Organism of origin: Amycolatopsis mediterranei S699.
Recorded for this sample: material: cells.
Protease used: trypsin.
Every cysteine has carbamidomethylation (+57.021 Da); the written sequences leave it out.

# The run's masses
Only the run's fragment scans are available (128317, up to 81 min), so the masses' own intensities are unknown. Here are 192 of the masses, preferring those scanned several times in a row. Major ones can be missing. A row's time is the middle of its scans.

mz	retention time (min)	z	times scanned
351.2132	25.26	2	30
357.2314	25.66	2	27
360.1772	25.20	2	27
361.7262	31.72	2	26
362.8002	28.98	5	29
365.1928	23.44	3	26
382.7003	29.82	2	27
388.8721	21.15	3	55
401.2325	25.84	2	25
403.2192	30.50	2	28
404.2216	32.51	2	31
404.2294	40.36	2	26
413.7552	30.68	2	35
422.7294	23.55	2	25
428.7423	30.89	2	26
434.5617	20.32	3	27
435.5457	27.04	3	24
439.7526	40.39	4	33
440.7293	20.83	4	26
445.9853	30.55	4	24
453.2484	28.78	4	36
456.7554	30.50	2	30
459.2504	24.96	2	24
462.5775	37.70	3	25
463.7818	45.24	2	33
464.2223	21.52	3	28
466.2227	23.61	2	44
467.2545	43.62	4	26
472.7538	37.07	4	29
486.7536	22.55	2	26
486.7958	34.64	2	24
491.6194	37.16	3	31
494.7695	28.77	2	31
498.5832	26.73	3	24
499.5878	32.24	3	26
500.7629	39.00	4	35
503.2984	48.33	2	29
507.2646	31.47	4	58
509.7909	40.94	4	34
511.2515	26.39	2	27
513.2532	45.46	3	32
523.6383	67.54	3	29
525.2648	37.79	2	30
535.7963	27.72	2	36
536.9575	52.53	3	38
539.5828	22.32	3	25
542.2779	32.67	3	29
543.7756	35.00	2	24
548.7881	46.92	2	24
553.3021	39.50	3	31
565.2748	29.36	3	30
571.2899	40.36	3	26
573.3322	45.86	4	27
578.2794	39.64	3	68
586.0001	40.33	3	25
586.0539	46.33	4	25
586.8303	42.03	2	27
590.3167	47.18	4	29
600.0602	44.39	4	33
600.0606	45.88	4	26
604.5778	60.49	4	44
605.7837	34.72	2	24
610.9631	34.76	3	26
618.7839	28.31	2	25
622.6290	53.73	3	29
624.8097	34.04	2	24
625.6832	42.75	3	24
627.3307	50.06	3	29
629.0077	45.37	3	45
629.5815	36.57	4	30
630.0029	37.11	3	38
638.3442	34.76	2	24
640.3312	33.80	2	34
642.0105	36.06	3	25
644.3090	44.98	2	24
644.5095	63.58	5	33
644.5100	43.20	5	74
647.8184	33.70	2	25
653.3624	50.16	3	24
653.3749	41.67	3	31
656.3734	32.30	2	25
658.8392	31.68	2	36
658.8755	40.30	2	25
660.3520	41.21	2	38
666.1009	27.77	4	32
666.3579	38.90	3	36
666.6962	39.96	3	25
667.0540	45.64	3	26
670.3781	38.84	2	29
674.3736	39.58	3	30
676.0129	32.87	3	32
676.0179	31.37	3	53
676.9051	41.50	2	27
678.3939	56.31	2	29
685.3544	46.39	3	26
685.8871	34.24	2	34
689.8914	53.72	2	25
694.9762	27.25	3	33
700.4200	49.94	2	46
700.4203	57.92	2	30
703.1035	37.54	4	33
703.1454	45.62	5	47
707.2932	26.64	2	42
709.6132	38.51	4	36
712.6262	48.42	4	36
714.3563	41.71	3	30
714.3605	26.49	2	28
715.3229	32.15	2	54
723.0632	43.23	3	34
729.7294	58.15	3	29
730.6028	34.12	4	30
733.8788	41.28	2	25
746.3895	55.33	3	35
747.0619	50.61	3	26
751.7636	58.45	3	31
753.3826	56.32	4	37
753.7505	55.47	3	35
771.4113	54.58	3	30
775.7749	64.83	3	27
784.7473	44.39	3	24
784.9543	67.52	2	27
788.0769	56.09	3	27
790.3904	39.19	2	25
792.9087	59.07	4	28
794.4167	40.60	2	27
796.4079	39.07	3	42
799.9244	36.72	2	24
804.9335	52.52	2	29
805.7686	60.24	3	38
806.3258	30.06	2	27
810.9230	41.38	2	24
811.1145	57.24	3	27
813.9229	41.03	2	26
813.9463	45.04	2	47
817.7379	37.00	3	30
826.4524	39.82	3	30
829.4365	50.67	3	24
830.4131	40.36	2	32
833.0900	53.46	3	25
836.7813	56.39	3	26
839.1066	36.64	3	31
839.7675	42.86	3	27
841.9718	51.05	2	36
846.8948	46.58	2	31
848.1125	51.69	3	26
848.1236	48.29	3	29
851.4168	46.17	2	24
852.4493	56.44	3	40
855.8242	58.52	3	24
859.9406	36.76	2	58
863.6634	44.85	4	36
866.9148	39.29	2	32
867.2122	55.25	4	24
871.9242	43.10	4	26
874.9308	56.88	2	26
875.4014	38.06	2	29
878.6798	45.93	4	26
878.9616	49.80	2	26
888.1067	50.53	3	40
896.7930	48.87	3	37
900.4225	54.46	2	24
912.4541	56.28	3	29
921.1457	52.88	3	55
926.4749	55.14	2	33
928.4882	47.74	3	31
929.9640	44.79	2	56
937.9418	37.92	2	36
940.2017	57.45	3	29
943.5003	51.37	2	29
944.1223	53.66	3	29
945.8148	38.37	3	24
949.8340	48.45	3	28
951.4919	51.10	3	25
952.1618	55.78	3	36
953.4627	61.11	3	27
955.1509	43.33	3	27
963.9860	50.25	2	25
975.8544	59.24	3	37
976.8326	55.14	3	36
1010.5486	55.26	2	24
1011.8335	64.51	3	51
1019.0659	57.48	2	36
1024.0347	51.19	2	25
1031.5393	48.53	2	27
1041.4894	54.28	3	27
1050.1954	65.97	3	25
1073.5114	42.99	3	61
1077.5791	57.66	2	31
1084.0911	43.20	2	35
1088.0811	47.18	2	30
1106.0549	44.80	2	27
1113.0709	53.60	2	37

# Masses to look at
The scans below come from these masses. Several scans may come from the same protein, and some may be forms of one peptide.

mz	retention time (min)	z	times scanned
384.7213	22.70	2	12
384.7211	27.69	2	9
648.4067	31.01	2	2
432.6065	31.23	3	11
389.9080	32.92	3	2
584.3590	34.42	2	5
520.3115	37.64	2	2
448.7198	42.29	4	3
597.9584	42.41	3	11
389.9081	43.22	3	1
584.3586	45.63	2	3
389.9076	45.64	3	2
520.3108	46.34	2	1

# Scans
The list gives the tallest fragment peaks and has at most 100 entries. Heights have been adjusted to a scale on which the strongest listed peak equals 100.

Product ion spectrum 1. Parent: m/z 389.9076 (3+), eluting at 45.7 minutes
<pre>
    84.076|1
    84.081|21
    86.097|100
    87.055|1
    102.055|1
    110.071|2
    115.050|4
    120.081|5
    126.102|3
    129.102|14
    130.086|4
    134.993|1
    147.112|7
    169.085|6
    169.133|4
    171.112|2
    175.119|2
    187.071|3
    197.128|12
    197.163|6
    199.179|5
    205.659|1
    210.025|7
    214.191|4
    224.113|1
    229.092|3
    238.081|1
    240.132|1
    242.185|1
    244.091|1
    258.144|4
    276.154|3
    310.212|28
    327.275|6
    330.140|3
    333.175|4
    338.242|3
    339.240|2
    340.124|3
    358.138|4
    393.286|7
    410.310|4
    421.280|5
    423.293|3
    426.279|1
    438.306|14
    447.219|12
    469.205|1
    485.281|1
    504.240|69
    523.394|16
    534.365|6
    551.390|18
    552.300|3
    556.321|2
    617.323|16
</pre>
Suggested sequence: KIPVLIGGGGEK
Certainty: 99%
Labelled peaks: 84.08 (imm K-NH3); 86.10 (imm L/I); 87.06 (internal GG-CO); 102.06 (imm E); 115.05 (internal GG); 129.10 (y(1)-H2O); 130.09 (y(1)-NH3); 147.11 (y(1)); 169.13 (internal PV-CO); 171.11 (internal IG); 187.07 (internal GE); 197.13 (internal PV); 214.19 (a(2)); 224.11 (y(5)^2); 229.09 (internal GGGG); 242.19 (b(2)); 244.09 (internal GGE); 258.14 (y(2)-H2O); 276.15 (y(2)); 310.21 (internal IPV); 333.18 (y(3)); 339.24 (b(3)); 410.31 (a(4)); 421.28 (b(4)-NH3); 423.29 (internal IPVL); 438.31 (b(4)); 447.22 (y(5)); 504.24 (y(6)); 523.39 (a(5)); 534.37 (b(5)-NH3); 551.39 (b(5)); 617.32 (y(7))

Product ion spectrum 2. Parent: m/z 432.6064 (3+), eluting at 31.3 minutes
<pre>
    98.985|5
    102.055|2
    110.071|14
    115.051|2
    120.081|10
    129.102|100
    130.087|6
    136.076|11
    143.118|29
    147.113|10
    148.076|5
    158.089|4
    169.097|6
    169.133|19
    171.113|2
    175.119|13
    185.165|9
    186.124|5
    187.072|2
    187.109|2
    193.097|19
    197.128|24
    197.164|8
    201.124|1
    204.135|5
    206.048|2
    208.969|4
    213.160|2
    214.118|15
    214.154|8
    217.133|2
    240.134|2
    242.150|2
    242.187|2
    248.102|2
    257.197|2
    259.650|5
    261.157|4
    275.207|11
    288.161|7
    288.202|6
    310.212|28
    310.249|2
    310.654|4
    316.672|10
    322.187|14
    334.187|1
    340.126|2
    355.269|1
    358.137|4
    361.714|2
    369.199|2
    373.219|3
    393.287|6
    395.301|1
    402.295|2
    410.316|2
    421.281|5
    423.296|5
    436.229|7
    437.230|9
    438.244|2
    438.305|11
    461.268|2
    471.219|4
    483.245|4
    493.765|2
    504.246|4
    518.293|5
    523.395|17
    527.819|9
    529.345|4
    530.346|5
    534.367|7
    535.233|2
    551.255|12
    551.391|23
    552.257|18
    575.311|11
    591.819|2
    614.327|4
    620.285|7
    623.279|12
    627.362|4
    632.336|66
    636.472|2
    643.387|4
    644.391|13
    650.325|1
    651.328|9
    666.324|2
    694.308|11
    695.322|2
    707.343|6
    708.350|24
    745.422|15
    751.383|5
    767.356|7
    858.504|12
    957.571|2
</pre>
Compared with scan 1, the neutral mass is about 128.10 Da heavier. Recurring here: that scan's b(2), b(4), b(5) and y(1). Moved by the same mass, divided by the ion's charge: that scan's y(3) to 461.27 (y(4) here), y(5) to 575.31 (y(6) here), y(5)^2 to 288.16 (y(6)^2 here), y(6) to 632.34 (y(7) here), y(7) to 745.42 (y(8) here).
Suggested sequence: KIPVLIGGGGEKK
Certainty: 99%
Labelled peaks: 102.06 (imm E); 129.10 (y(1)-H2O); 130.09 (y(1)-NH3); 147.11 (y(1)); 242.19 (b(2)); 257.20 (y(2)-H2O); 259.65 (y(5)^2); 275.21 (y(2)); 288.16 (y(6)^2); 310.21 (internal IPV); 316.67 (y(7)^2); 421.28 (b(4)-NH3); 423.30 (internal IPVL); 438.31 (b(4)); 461.27 (y(4)); 518.29 (y(5)); 523.40 (a(5)); 527.82 (y(11)^2); 534.37 (b(5)-NH3); 551.39 (b(5)); 575.31 (y(6)); 614.33 (y(7)-H2O); 632.34 (y(7)); 745.42 (y(8)); 858.50 (y(9)); 957.57 (y(10))

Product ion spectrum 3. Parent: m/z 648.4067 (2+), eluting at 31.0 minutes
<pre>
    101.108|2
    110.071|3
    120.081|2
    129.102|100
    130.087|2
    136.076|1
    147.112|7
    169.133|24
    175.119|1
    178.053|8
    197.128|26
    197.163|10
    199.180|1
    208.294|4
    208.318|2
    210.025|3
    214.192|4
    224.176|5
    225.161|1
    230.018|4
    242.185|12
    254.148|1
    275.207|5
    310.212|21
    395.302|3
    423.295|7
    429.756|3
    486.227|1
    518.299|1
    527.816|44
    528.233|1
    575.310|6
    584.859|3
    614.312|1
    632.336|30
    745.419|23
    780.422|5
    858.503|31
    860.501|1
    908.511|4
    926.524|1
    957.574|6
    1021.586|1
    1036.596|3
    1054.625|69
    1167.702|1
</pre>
Same neutral mass as scan 2, at another charge and at about the same time. The peaks in common include scan 2's y(2), y(5), y(6), y(7), y(8), y(9), y(10) and y(11)^2.
Suggested sequence: KIPVLIGGGGEKK
Certainty: 99%
Labelled peaks: 101.11 (a(1)); 129.10 (y(1)-H2O); 130.09 (y(1)-NH3); 147.11 (y(1)); 169.13 (internal PV-CO); 197.13 (internal PV); 214.19 (a(2)); 224.18 (b(2)-H2O); 225.16 (b(2)-NH3); 242.19 (b(2)); 275.21 (y(2)); 310.21 (internal IPV); 423.30 (internal IPVL); 429.76 (y(9)^2); 518.30 (y(5)); 527.82 (y(11)^2); 575.31 (y(6)); 632.34 (y(7)); 745.42 (y(8)); 858.50 (y(9)); 957.57 (y(10)); 1054.63 (y(11)); 1167.70 (y(12))

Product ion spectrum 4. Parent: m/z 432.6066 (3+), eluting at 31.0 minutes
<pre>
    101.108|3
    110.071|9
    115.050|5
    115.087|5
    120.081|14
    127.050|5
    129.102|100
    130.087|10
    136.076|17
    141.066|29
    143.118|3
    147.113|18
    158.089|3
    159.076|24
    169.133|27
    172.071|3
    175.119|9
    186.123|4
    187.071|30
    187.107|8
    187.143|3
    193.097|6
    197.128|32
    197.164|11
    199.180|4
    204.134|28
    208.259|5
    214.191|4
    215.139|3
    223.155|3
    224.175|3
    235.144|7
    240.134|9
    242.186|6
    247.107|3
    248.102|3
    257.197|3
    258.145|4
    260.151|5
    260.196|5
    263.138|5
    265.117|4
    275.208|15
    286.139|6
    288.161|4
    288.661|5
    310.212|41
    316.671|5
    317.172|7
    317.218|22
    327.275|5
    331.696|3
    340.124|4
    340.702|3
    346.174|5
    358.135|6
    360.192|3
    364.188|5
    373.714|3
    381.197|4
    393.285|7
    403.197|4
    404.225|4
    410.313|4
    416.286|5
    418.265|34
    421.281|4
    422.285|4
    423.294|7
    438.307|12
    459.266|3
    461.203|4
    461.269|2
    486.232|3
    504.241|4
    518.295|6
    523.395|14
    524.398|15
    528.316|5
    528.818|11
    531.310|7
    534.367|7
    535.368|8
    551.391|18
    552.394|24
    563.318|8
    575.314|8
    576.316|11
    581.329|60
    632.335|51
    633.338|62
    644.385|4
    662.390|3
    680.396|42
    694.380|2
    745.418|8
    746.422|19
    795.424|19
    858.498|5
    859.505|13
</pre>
The same precursor as scan 2 and at about the same time. Shared peaks include that scan's y(4), y(5), y(6), y(6)^2, y(7), y(7)^2, y(8) and y(9).
Suggested sequence: KIPVLIGGGGEKK
Certainty: 99%
Labelled peaks: 101.11 (a(1)); 129.10 (y(1)-H2O); 130.09 (y(1)-NH3); 147.11 (y(1)); 214.19 (a(2)); 224.18 (b(2)-H2O); 242.19 (b(2)); 257.20 (y(2)-H2O); 275.21 (y(2)); 288.16 (y(6)^2); 316.67 (y(7)^2); 410.31 (a(4)); 421.28 (b(4)-NH3); 438.31 (b(4)); 461.27 (y(4)); 518.30 (y(5)); 523.40 (a(5)); 534.37 (b(5)-NH3); 551.39 (b(5)); 575.31 (y(6)); 632.34 (y(7)); 745.42 (y(8)); 858.50 (y(9))

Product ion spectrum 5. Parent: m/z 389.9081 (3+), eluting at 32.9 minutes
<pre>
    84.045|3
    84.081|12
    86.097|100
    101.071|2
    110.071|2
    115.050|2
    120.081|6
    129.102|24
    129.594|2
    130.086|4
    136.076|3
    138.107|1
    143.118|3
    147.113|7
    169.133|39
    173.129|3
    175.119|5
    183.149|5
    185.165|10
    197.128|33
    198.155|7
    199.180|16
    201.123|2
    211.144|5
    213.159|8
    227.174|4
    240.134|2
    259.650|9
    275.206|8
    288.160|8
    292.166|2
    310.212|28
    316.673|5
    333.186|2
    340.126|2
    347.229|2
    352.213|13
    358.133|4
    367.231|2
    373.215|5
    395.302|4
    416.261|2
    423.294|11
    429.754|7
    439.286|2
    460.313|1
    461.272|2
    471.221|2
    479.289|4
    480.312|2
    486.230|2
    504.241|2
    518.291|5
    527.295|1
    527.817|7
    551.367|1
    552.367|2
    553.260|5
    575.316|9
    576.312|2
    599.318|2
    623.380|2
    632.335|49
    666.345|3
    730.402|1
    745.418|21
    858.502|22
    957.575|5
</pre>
Compared with scan 2, this peptide measures about 128.09 Da lighter. The peaks in common include that scan's y(6), y(6)^2, y(7), y(7)^2, y(8), y(9), y(10) and y(11)^2. Moved by the same mass: that scan's b(4) to 310.21 (b(3) here), b(5) to 423.29 (b(4) here).
Suggested sequence: IPVLIGGGGEKK
Certainty: 99%
Labelled peaks: 84.05 (imm E-H2O); 84.08 (imm K-NH3); 86.10 (imm L/I); 115.05 (internal GG); 129.10 (y(1)-H2O); 129.59 (y(2)-NH3^2); 130.09 (y(1)-NH3); 138.11 (y(2)^2); 147.11 (y(1)); 169.13 (internal PV-CO); 183.15 (a(2)); 185.17 (internal VL-CO); 197.13 (internal PV); 199.18 (internal LI-CO); 211.14 (b(2)); 213.16 (internal VL); 227.17 (internal LI); 259.65 (y(5)^2); 275.21 (y(2)); 288.16 (y(6)^2); 310.21 (b(3)); 316.67 (y(7)^2); 352.21 (y(11)^3); 373.22 (y(8)^2); 395.30 (a(4)); 423.29 (b(4)); 429.75 (y(9)^2); 461.27 (y(4)); 479.29 (y(10)^2); 518.29 (y(5)); 527.82 (y(11)^2); 575.32 (y(6)); 632.34 (y(7)); 745.42 (y(8)); 858.50 (y(9)); 957.58 (y(10))

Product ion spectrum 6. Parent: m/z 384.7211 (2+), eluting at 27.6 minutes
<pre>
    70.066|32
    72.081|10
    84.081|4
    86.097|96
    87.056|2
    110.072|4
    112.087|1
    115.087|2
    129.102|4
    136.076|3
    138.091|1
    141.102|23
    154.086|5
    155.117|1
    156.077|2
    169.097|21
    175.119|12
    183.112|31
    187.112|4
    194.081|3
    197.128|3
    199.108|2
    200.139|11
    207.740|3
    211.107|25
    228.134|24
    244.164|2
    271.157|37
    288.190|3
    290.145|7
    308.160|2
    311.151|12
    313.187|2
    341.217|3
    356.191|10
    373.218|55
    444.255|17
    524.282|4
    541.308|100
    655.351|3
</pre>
Suggested sequence: LNPAPTR
Certainty: 99%
Labelled peaks: 70.07 (imm P); 86.10 (imm L/I); 87.06 (imm N); 112.09 (imm R-NH3); 141.10 (internal PA-CO); 169.10 (internal PA); 175.12 (y(1)); 199.11 (internal PT); 200.14 (a(2)); 211.11 (b(2)-NH3); 228.13 (b(2)); 271.16 (y(5)^2); 308.16 (b(3)-NH3); 356.19 (y(3)-NH3); 373.22 (y(3)); 444.26 (y(4)); 524.28 (y(5)-NH3); 541.31 (y(5)); 655.35 (y(6))

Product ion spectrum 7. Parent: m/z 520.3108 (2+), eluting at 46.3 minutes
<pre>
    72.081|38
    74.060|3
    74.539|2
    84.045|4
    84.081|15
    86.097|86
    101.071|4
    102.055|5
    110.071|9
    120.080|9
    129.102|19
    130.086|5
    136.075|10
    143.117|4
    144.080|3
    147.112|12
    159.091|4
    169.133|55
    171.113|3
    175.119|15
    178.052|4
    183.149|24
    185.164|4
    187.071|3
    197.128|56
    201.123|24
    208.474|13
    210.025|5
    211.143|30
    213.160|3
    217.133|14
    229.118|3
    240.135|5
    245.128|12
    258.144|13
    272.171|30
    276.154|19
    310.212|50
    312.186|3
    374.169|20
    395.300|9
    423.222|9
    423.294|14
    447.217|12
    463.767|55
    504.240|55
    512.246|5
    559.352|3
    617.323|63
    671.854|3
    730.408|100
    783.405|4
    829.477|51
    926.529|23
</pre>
Relative to scan 1, this peptide measures about 128.09 Da lighter. The peaks in common include scan 1's y(1), y(2), y(5), y(6) and y(7). Moved by the same mass: that scan's b(3) to 211.14 (b(2) here), b(4) to 310.21 (b(3) here), b(5) to 423.29 (b(4) here).
Suggested sequence: IPVLIGGGGEK
Certainty: 99%
Labelled peaks: 72.08 (imm V); 84.05 (imm E-H2O); 84.08 (imm K-NH3); 86.10 (imm L/I); 102.06 (imm E); 129.10 (y(1)-H2O); 130.09 (y(1)-NH3); 143.12 (internal IG-CO); 147.11 (y(1)); 169.13 (internal PV-CO); 171.11 (internal IG); 183.15 (a(2)); 185.16 (internal VL-CO); 187.07 (internal GE); 197.13 (internal PV); 211.14 (b(2)); 213.16 (internal VL); 258.14 (y(2)-H2O); 276.15 (y(2)); 310.21 (b(3)); 395.30 (a(4)); 423.29 (b(4)); 447.22 (y(5)); 463.77 (y(10)^2); 504.24 (y(6)); 617.32 (y(7)); 730.41 (y(8)); 829.48 (y(9)); 926.53 (y(10))

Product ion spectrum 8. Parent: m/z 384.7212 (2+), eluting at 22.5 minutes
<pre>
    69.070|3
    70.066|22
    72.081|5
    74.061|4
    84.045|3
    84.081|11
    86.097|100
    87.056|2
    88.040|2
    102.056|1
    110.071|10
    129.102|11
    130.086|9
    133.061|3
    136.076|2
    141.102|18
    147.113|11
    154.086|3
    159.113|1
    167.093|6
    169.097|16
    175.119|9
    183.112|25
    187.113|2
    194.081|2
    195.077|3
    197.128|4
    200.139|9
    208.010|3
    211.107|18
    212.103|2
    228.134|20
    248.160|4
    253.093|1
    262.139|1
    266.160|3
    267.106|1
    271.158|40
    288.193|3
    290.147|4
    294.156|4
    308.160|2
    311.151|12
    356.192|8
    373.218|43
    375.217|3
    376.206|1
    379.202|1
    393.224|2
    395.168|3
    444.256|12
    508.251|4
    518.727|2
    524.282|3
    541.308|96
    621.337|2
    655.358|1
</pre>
Same precursor as scan 6, but 5 min earlier. Shared peaks include that scan's b(2), y(1), y(3), y(4), y(5) and y(5)^2.
Suggested sequence: LNPAPTR
Certainty: 99%
Labelled peaks: 70.07 (imm P); 74.06 (imm T); 86.10 (imm L/I); 87.06 (imm N); 141.10 (internal PA-CO); 169.10 (internal PA); 175.12 (y(1)); 200.14 (a(2)); 211.11 (b(2)-NH3); 212.10 (internal NP); 228.13 (b(2)); 271.16 (y(5)^2); 308.16 (b(3)-NH3); 356.19 (y(3)-NH3); 373.22 (y(3)); 376.21 (parent-NH3^2); 444.26 (y(4)); 524.28 (y(5)-NH3); 541.31 (y(5))

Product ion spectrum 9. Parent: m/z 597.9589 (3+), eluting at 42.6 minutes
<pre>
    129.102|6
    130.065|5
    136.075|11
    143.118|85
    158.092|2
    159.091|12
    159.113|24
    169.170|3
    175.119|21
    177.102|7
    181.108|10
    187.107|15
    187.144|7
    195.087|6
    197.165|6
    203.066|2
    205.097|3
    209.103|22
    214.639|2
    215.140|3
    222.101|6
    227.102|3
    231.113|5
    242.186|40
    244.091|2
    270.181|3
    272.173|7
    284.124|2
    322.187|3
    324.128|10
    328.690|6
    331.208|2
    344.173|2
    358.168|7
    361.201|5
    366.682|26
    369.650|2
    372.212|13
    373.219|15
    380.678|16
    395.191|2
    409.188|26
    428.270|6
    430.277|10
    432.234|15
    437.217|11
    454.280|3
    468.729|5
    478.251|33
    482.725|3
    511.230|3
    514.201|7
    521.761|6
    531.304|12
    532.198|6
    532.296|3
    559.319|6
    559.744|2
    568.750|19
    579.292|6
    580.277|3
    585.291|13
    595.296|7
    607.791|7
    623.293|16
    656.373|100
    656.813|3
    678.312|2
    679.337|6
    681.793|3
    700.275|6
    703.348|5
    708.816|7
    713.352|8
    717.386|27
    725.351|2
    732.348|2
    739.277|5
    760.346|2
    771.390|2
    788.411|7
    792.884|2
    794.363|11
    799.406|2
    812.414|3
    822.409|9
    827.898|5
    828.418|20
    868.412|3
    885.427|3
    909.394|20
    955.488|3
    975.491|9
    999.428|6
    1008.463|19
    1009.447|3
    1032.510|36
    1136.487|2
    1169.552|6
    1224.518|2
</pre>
Suggested sequence: HADIWHGFGDPEVVGR
Certainty: 99%
Labelled peaks: 158.09 (y(1)-NH3); 159.09 (imm W); 175.12 (y(1)); 181.11 (a(2)); 209.10 (b(2)); 324.13 (b(3)); 328.69 (y(6)^2); 331.21 (y(3)); 380.68 (b(6)^2); 409.19 (b(7)^2); 430.28 (y(4)); 437.22 (b(4)); 482.73 (b(8)^2); 511.23 (b(9)^2); 559.32 (y(5)); 559.74 (b(10)-H2O^2); 568.75 (b(10)^2); 585.29 (y(11)^2); 595.30 (a(5)); 623.29 (b(5)); 656.37 (y(6)); 681.79 (b(12)^2); 760.35 (b(6)); 771.39 (y(7)); 827.90 (y(15)^2); 828.42 (y(8)); 975.49 (y(9)); 1032.51 (y(10)); 1136.49 (b(10)); 1169.55 (y(11))

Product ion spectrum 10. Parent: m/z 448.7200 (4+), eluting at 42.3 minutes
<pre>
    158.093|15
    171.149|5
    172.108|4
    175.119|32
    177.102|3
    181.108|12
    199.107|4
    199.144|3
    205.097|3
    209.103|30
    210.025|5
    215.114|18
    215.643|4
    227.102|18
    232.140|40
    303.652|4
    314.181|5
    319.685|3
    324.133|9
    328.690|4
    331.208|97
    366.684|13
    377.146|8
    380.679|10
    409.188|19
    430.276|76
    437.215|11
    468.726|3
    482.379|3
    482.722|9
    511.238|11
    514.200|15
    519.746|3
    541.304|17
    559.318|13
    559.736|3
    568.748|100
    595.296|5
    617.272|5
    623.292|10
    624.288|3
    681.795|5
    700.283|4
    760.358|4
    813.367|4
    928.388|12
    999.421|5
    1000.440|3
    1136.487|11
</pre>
Same neutral mass as scan 9, at another charge and at about the same time. The peaks in common include scan 9's b(10), b(10)^2, b(12)^2, y(1), y(3), y(4), y(5) and y(6)^2.
Suggested sequence: HADIWHGFGDPEVVGR
Certainty: 99%
Labelled peaks: 158.09 (y(1)-NH3); 171.15 (internal VV-CO); 175.12 (y(1)); 177.10 (internal GF-CO); 181.11 (a(2)); 199.11 (internal PE-CO); 199.14 (internal VV); 205.10 (internal GF); 209.10 (b(2)); 215.11 (y(2)-NH3); 215.64 (y(4)^2); 227.10 (internal PE); 232.14 (y(2)); 314.18 (y(3)-NH3); 319.69 (y(6)-H2O^2); 324.13 (b(3)); 328.69 (y(6)^2); 331.21 (y(3)); 377.15 (internal GFGD); 380.68 (b(6)^2); 409.19 (b(7)^2); 430.28 (y(4)); 437.22 (b(4)); 482.72 (b(8)^2); 511.24 (b(9)^2); 541.30 (y(5)-H2O); 559.32 (y(5)); 568.75 (b(10)^2); 595.30 (a(5)); 617.27 (b(11)^2); 623.29 (b(5)); 681.80 (b(12)^2); 760.36 (b(6)); 1136.49 (b(10))

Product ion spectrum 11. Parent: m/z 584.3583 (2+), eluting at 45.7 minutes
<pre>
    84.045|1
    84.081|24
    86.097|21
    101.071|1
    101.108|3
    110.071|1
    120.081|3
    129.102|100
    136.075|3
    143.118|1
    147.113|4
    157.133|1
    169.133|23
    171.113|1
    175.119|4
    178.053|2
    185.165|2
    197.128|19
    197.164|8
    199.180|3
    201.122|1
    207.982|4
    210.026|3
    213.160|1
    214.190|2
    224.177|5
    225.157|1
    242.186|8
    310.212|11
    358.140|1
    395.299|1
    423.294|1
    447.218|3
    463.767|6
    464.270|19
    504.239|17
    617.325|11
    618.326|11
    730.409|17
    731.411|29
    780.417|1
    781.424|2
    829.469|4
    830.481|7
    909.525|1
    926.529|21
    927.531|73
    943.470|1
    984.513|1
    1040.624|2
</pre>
Same neutral mass as scan 1, in a different charge state and at about the same time. The peaks in common include scan 1's b(2), y(1), y(5), y(6) and y(7).
Suggested sequence: KIPVLIGGGGEK
Certainty: 99%
Labelled peaks: 84.05 (imm E-H2O); 84.08 (imm K-NH3); 86.10 (imm L/I); 101.11 (a(1)); 129.10 (y(1)-H2O); 147.11 (y(1)); 214.19 (a(2)); 224.18 (b(2)-H2O); 225.16 (b(2)-NH3); 242.19 (b(2)); 310.21 (internal IPV); 423.29 (internal IPVL); 447.22 (y(5)); 463.77 (y(10)^2); 504.24 (y(6)); 617.33 (y(7)); 730.41 (y(8)); 829.47 (y(9)); 926.53 (y(10))

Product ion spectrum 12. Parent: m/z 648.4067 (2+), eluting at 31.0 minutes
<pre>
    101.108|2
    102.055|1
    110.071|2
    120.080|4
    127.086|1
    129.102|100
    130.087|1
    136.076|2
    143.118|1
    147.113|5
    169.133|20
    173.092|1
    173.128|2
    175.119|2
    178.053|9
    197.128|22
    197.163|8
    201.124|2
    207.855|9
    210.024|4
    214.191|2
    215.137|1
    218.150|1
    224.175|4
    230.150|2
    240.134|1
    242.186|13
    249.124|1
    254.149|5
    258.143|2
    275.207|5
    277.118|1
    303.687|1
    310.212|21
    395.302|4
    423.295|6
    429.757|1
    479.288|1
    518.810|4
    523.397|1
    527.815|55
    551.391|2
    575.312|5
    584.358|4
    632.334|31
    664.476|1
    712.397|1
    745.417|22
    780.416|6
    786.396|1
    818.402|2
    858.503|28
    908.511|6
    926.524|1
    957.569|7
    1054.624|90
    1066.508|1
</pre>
The same precursor as scan 3 and at about the same time. Recurring here: scan 3's y(6), y(7), y(8), y(9), y(9)^2, y(10), y(11) and y(11)^2.
Suggested sequence: KIPVLIGGGGEKK
Certainty: 99%
Labelled peaks: 101.11 (a(1)); 102.06 (imm E); 129.10 (y(1)-H2O); 130.09 (y(1)-NH3); 147.11 (y(1)); 169.13 (internal PV-CO); 197.13 (internal PV); 214.19 (a(2)); 224.18 (b(2)-H2O); 230.15 (internal EK-CO); 240.13 (internal EK-H2O); 242.19 (b(2)); 258.14 (internal EK); 275.21 (y(2)); 310.21 (internal IPV); 423.30 (internal IPVL); 429.76 (y(9)^2); 479.29 (y(10)^2); 518.81 (y(11)-H2O^2); 523.40 (a(5)); 527.82 (y(11)^2); 551.39 (b(5)); 575.31 (y(6)); 584.36 (y(12)^2); 632.33 (y(7)); 664.48 (b(6)); 745.42 (y(8)); 858.50 (y(9)); 957.57 (y(10)); 1054.62 (y(11))

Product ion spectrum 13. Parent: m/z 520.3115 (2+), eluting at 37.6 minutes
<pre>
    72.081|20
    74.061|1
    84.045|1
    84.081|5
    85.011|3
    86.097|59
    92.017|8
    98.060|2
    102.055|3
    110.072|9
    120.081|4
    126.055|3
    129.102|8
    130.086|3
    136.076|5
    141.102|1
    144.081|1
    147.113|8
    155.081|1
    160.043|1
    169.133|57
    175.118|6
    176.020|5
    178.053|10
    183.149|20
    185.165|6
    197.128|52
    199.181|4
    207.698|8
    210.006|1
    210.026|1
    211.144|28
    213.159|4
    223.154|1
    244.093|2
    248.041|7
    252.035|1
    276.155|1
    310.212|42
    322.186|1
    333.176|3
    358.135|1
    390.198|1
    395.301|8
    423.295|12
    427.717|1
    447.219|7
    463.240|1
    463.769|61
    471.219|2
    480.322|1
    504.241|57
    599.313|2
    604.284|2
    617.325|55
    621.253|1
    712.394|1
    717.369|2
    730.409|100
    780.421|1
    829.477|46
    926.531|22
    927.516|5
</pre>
The same precursor as scan 7, but 9 min earlier. Shared peaks include scan 7's y(2), y(5), y(6), y(7), y(8), y(9), y(10) and y(10)^2.
Suggested sequence: IPVLIGGGGEK
Certainty: 99%
Labelled peaks: 72.08 (imm V); 84.05 (imm E-H2O); 84.08 (imm K-NH3); 86.10 (imm L/I); 102.06 (imm E); 129.10 (y(1)-H2O); 130.09 (y(1)-NH3); 147.11 (y(1)); 169.13 (internal PV-CO); 183.15 (a(2)); 185.17 (internal VL-CO); 197.13 (internal PV); 211.14 (b(2)); 213.16 (internal VL); 244.09 (internal GGE); 276.16 (y(2)); 310.21 (b(3)); 333.18 (y(3)); 390.20 (y(4)); 395.30 (a(4)); 423.30 (b(4)); 447.22 (y(5)); 463.77 (y(10)^2); 504.24 (y(6)); 599.31 (y(7)-H2O); 617.33 (y(7)); 712.39 (y(8)-H2O); 730.41 (y(8)); 829.48 (y(9)); 926.53 (y(10))

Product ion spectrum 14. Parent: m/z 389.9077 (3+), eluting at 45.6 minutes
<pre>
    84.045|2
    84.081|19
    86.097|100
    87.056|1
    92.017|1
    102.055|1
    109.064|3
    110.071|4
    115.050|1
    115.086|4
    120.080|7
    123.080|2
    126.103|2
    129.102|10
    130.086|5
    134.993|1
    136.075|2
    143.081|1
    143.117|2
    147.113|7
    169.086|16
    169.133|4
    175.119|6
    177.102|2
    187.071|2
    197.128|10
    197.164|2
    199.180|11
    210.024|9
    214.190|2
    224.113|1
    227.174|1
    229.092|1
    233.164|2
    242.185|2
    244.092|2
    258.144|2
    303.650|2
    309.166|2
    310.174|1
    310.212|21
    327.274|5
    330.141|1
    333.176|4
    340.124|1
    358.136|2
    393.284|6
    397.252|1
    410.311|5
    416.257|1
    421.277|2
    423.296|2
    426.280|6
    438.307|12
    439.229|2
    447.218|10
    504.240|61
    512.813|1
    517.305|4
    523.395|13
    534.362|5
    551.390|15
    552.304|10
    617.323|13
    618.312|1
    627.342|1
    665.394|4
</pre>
The same precursor as scan 1 and at about the same time. The peaks in common include that scan's b(4), b(5), y(1), y(3), y(5), y(5)^2, y(6) and y(7).
Suggested sequence: KIPVLIGGGGEK
Certainty: 99%
Labelled peaks: 84.05 (imm E-H2O); 84.08 (imm K-NH3); 86.10 (imm L/I); 87.06 (internal GG-CO); 102.06 (imm E); 115.05 (internal GG); 129.10 (y(1)-H2O); 130.09 (y(1)-NH3); 147.11 (y(1)); 169.13 (internal PV-CO); 187.07 (internal GE); 197.13 (internal PV); 199.18 (internal LI-CO); 214.19 (a(2)); 224.11 (y(5)^2); 227.17 (internal LI); 229.09 (internal GGGG); 242.19 (b(2)); 244.09 (internal GGE); 258.14 (y(2)-H2O); 309.17 (y(7)^2); 310.21 (internal IPV); 333.18 (y(3)); 410.31 (a(4)); 421.28 (b(4)-NH3); 423.30 (internal IPVL); 438.31 (b(4)); 447.22 (y(5)); 504.24 (y(6)); 523.40 (a(5)); 534.36 (b(5)-NH3); 551.39 (b(5)); 617.32 (y(7))

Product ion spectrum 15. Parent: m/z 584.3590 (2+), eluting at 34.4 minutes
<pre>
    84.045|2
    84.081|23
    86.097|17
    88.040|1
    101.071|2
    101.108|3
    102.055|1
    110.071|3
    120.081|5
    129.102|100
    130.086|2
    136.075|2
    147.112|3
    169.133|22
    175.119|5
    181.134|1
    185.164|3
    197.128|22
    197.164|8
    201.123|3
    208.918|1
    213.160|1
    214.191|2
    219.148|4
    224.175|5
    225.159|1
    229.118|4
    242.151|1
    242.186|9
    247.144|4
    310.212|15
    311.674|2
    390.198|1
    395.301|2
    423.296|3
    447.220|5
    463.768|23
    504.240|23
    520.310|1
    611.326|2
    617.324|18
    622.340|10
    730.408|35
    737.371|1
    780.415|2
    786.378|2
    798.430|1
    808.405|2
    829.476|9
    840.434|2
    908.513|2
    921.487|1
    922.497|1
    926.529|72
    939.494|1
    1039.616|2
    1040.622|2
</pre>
Same precursor as scan 11, but 11 min earlier. Shared peaks include scan 11's y(1), y(5), y(6), y(7), y(8), y(9), y(10) and y(10)^2.
Suggested sequence: KIPVLIGGGGEK
Certainty: 99%
Labelled peaks: 84.05 (imm E-H2O); 84.08 (imm K-NH3); 86.10 (imm L/I); 101.11 (a(1)); 102.06 (imm E); 129.10 (y(1)-H2O); 130.09 (y(1)-NH3); 147.11 (y(1)); 169.13 (internal PV-CO); 185.16 (internal VL-CO); 197.13 (internal PV); 213.16 (internal VL); 214.19 (a(2)); 224.18 (b(2)-H2O); 225.16 (b(2)-NH3); 242.19 (b(2)); 310.21 (internal IPV); 390.20 (y(4)); 423.30 (internal IPVL); 447.22 (y(5)); 463.77 (y(10)^2); 504.24 (y(6)); 520.31 (y(11)^2); 617.32 (y(7)); 730.41 (y(8)); 829.48 (y(9)); 908.51 (y(10)-H2O); 926.53 (y(10)); 1039.62 (y(11)); 1040.62 (y(11) M+1)
Probable second peptide in the scan: VFLADPHVGGR, 2+, precursor 584.32. Ions: 175.12 (y(1)); 247.14 (b(2)); 622.34 (y(6)); 737.37 (y(7)); 808.41 (y(8)); 921.49 (y(9))

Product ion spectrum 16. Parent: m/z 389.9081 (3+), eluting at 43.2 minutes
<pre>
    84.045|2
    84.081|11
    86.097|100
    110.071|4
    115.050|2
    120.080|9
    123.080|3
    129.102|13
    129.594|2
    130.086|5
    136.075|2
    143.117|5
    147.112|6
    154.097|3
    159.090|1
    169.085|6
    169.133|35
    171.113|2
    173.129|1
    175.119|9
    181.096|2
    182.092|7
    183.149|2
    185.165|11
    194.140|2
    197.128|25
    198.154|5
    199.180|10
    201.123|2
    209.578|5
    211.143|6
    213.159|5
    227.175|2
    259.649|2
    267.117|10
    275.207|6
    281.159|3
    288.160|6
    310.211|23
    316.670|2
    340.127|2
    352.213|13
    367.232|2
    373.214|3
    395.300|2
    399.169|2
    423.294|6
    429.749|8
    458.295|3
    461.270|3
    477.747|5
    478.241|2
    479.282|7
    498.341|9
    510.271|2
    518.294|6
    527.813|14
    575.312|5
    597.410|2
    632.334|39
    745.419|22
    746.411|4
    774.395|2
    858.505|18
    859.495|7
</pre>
Same precursor as scan 5, but 10 min later. Shared peaks include scan 5's y(7)^2, y(8), y(8)^2, y(9), y(9)^2, y(10)^2, y(11)^2 and y(11)^3.
Suggested sequence: IPVLIGGGGEKK
Certainty: 99%
Labelled peaks: 84.05 (imm E-H2O); 84.08 (imm K-NH3); 86.10 (imm L/I); 115.05 (internal GG); 129.10 (y(1)-H2O); 129.59 (y(2)-NH3^2); 130.09 (y(1)-NH3); 143.12 (internal IG-CO); 147.11 (y(1)); 169.13 (internal PV-CO); 171.11 (internal IG); 183.15 (a(2)); 185.17 (internal VL-CO); 197.13 (internal PV); 199.18 (internal LI-CO); 211.14 (b(2)); 213.16 (internal VL); 227.18 (internal LI); 259.65 (y(5)^2); 275.21 (y(2)); 288.16 (y(6)^2); 310.21 (b(3)); 316.67 (y(7)^2); 352.21 (y(11)^3); 373.21 (y(8)^2); 395.30 (a(4)); 423.29 (b(4)); 429.75 (y(9)^2); 461.27 (y(4)); 479.28 (y(10)^2); 518.29 (y(5)); 527.81 (y(11)^2); 575.31 (y(6)); 632.33 (y(7)); 745.42 (y(8)); 858.51 (y(9))

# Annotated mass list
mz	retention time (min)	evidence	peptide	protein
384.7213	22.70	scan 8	LNPAPTR	Luciferase-like domain-containing protein (A0A9R0NUG8)
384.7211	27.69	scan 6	LNPAPTR	Luciferase-like domain-containing protein (A0A9R0NUG8)
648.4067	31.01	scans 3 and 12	KIPVLIGGGGEKK	Luciferase-like domain-containing protein (A0A9R0NUG8)
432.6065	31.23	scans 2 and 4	KIPVLIGGGGEKK	Luciferase-like domain-containing protein (A0A9R0NUG8)
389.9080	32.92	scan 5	IPVLIGGGGEKK	Luciferase-like domain-containing protein (A0A9R0NUG8)
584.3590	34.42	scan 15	KIPVLIGGGGEK	Luciferase-like domain-containing protein (A0A9R0NUG8)
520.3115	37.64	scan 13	IPVLIGGGGEK	Luciferase-like domain-containing protein (A0A9R0NUG8)
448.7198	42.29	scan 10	HADIWHGFGDPEVVGR	Luciferase-like domain-containing protein (A0A9R0NUG8)
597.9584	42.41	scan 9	HADIWHGFGDPEVVGR	Luciferase-like domain-containing protein (A0A9R0NUG8)
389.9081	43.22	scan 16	IPVLIGGGGEKK	Luciferase-like domain-containing protein (A0A9R0NUG8)
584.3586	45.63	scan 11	KIPVLIGGGGEK	Luciferase-like domain-containing protein (A0A9R0NUG8)
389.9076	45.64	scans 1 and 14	KIPVLIGGGGEK	Luciferase-like domain-containing protein (A0A9R0NUG8)
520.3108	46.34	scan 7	IPVLIGGGGEK	Luciferase-like domain-containing protein (A0A9R0NUG8)

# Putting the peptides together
- Scans 1, 2, 3, 4, 5, 6, 7, 8, 9, 10, 11, 12, 13, 14, 15 and 16: 6 peptides of Luciferase-like domain-containing protein (RAM_11815, A0A9R0NUG8). These scans cover residues 147-166 and 174-189 of its 259 residues.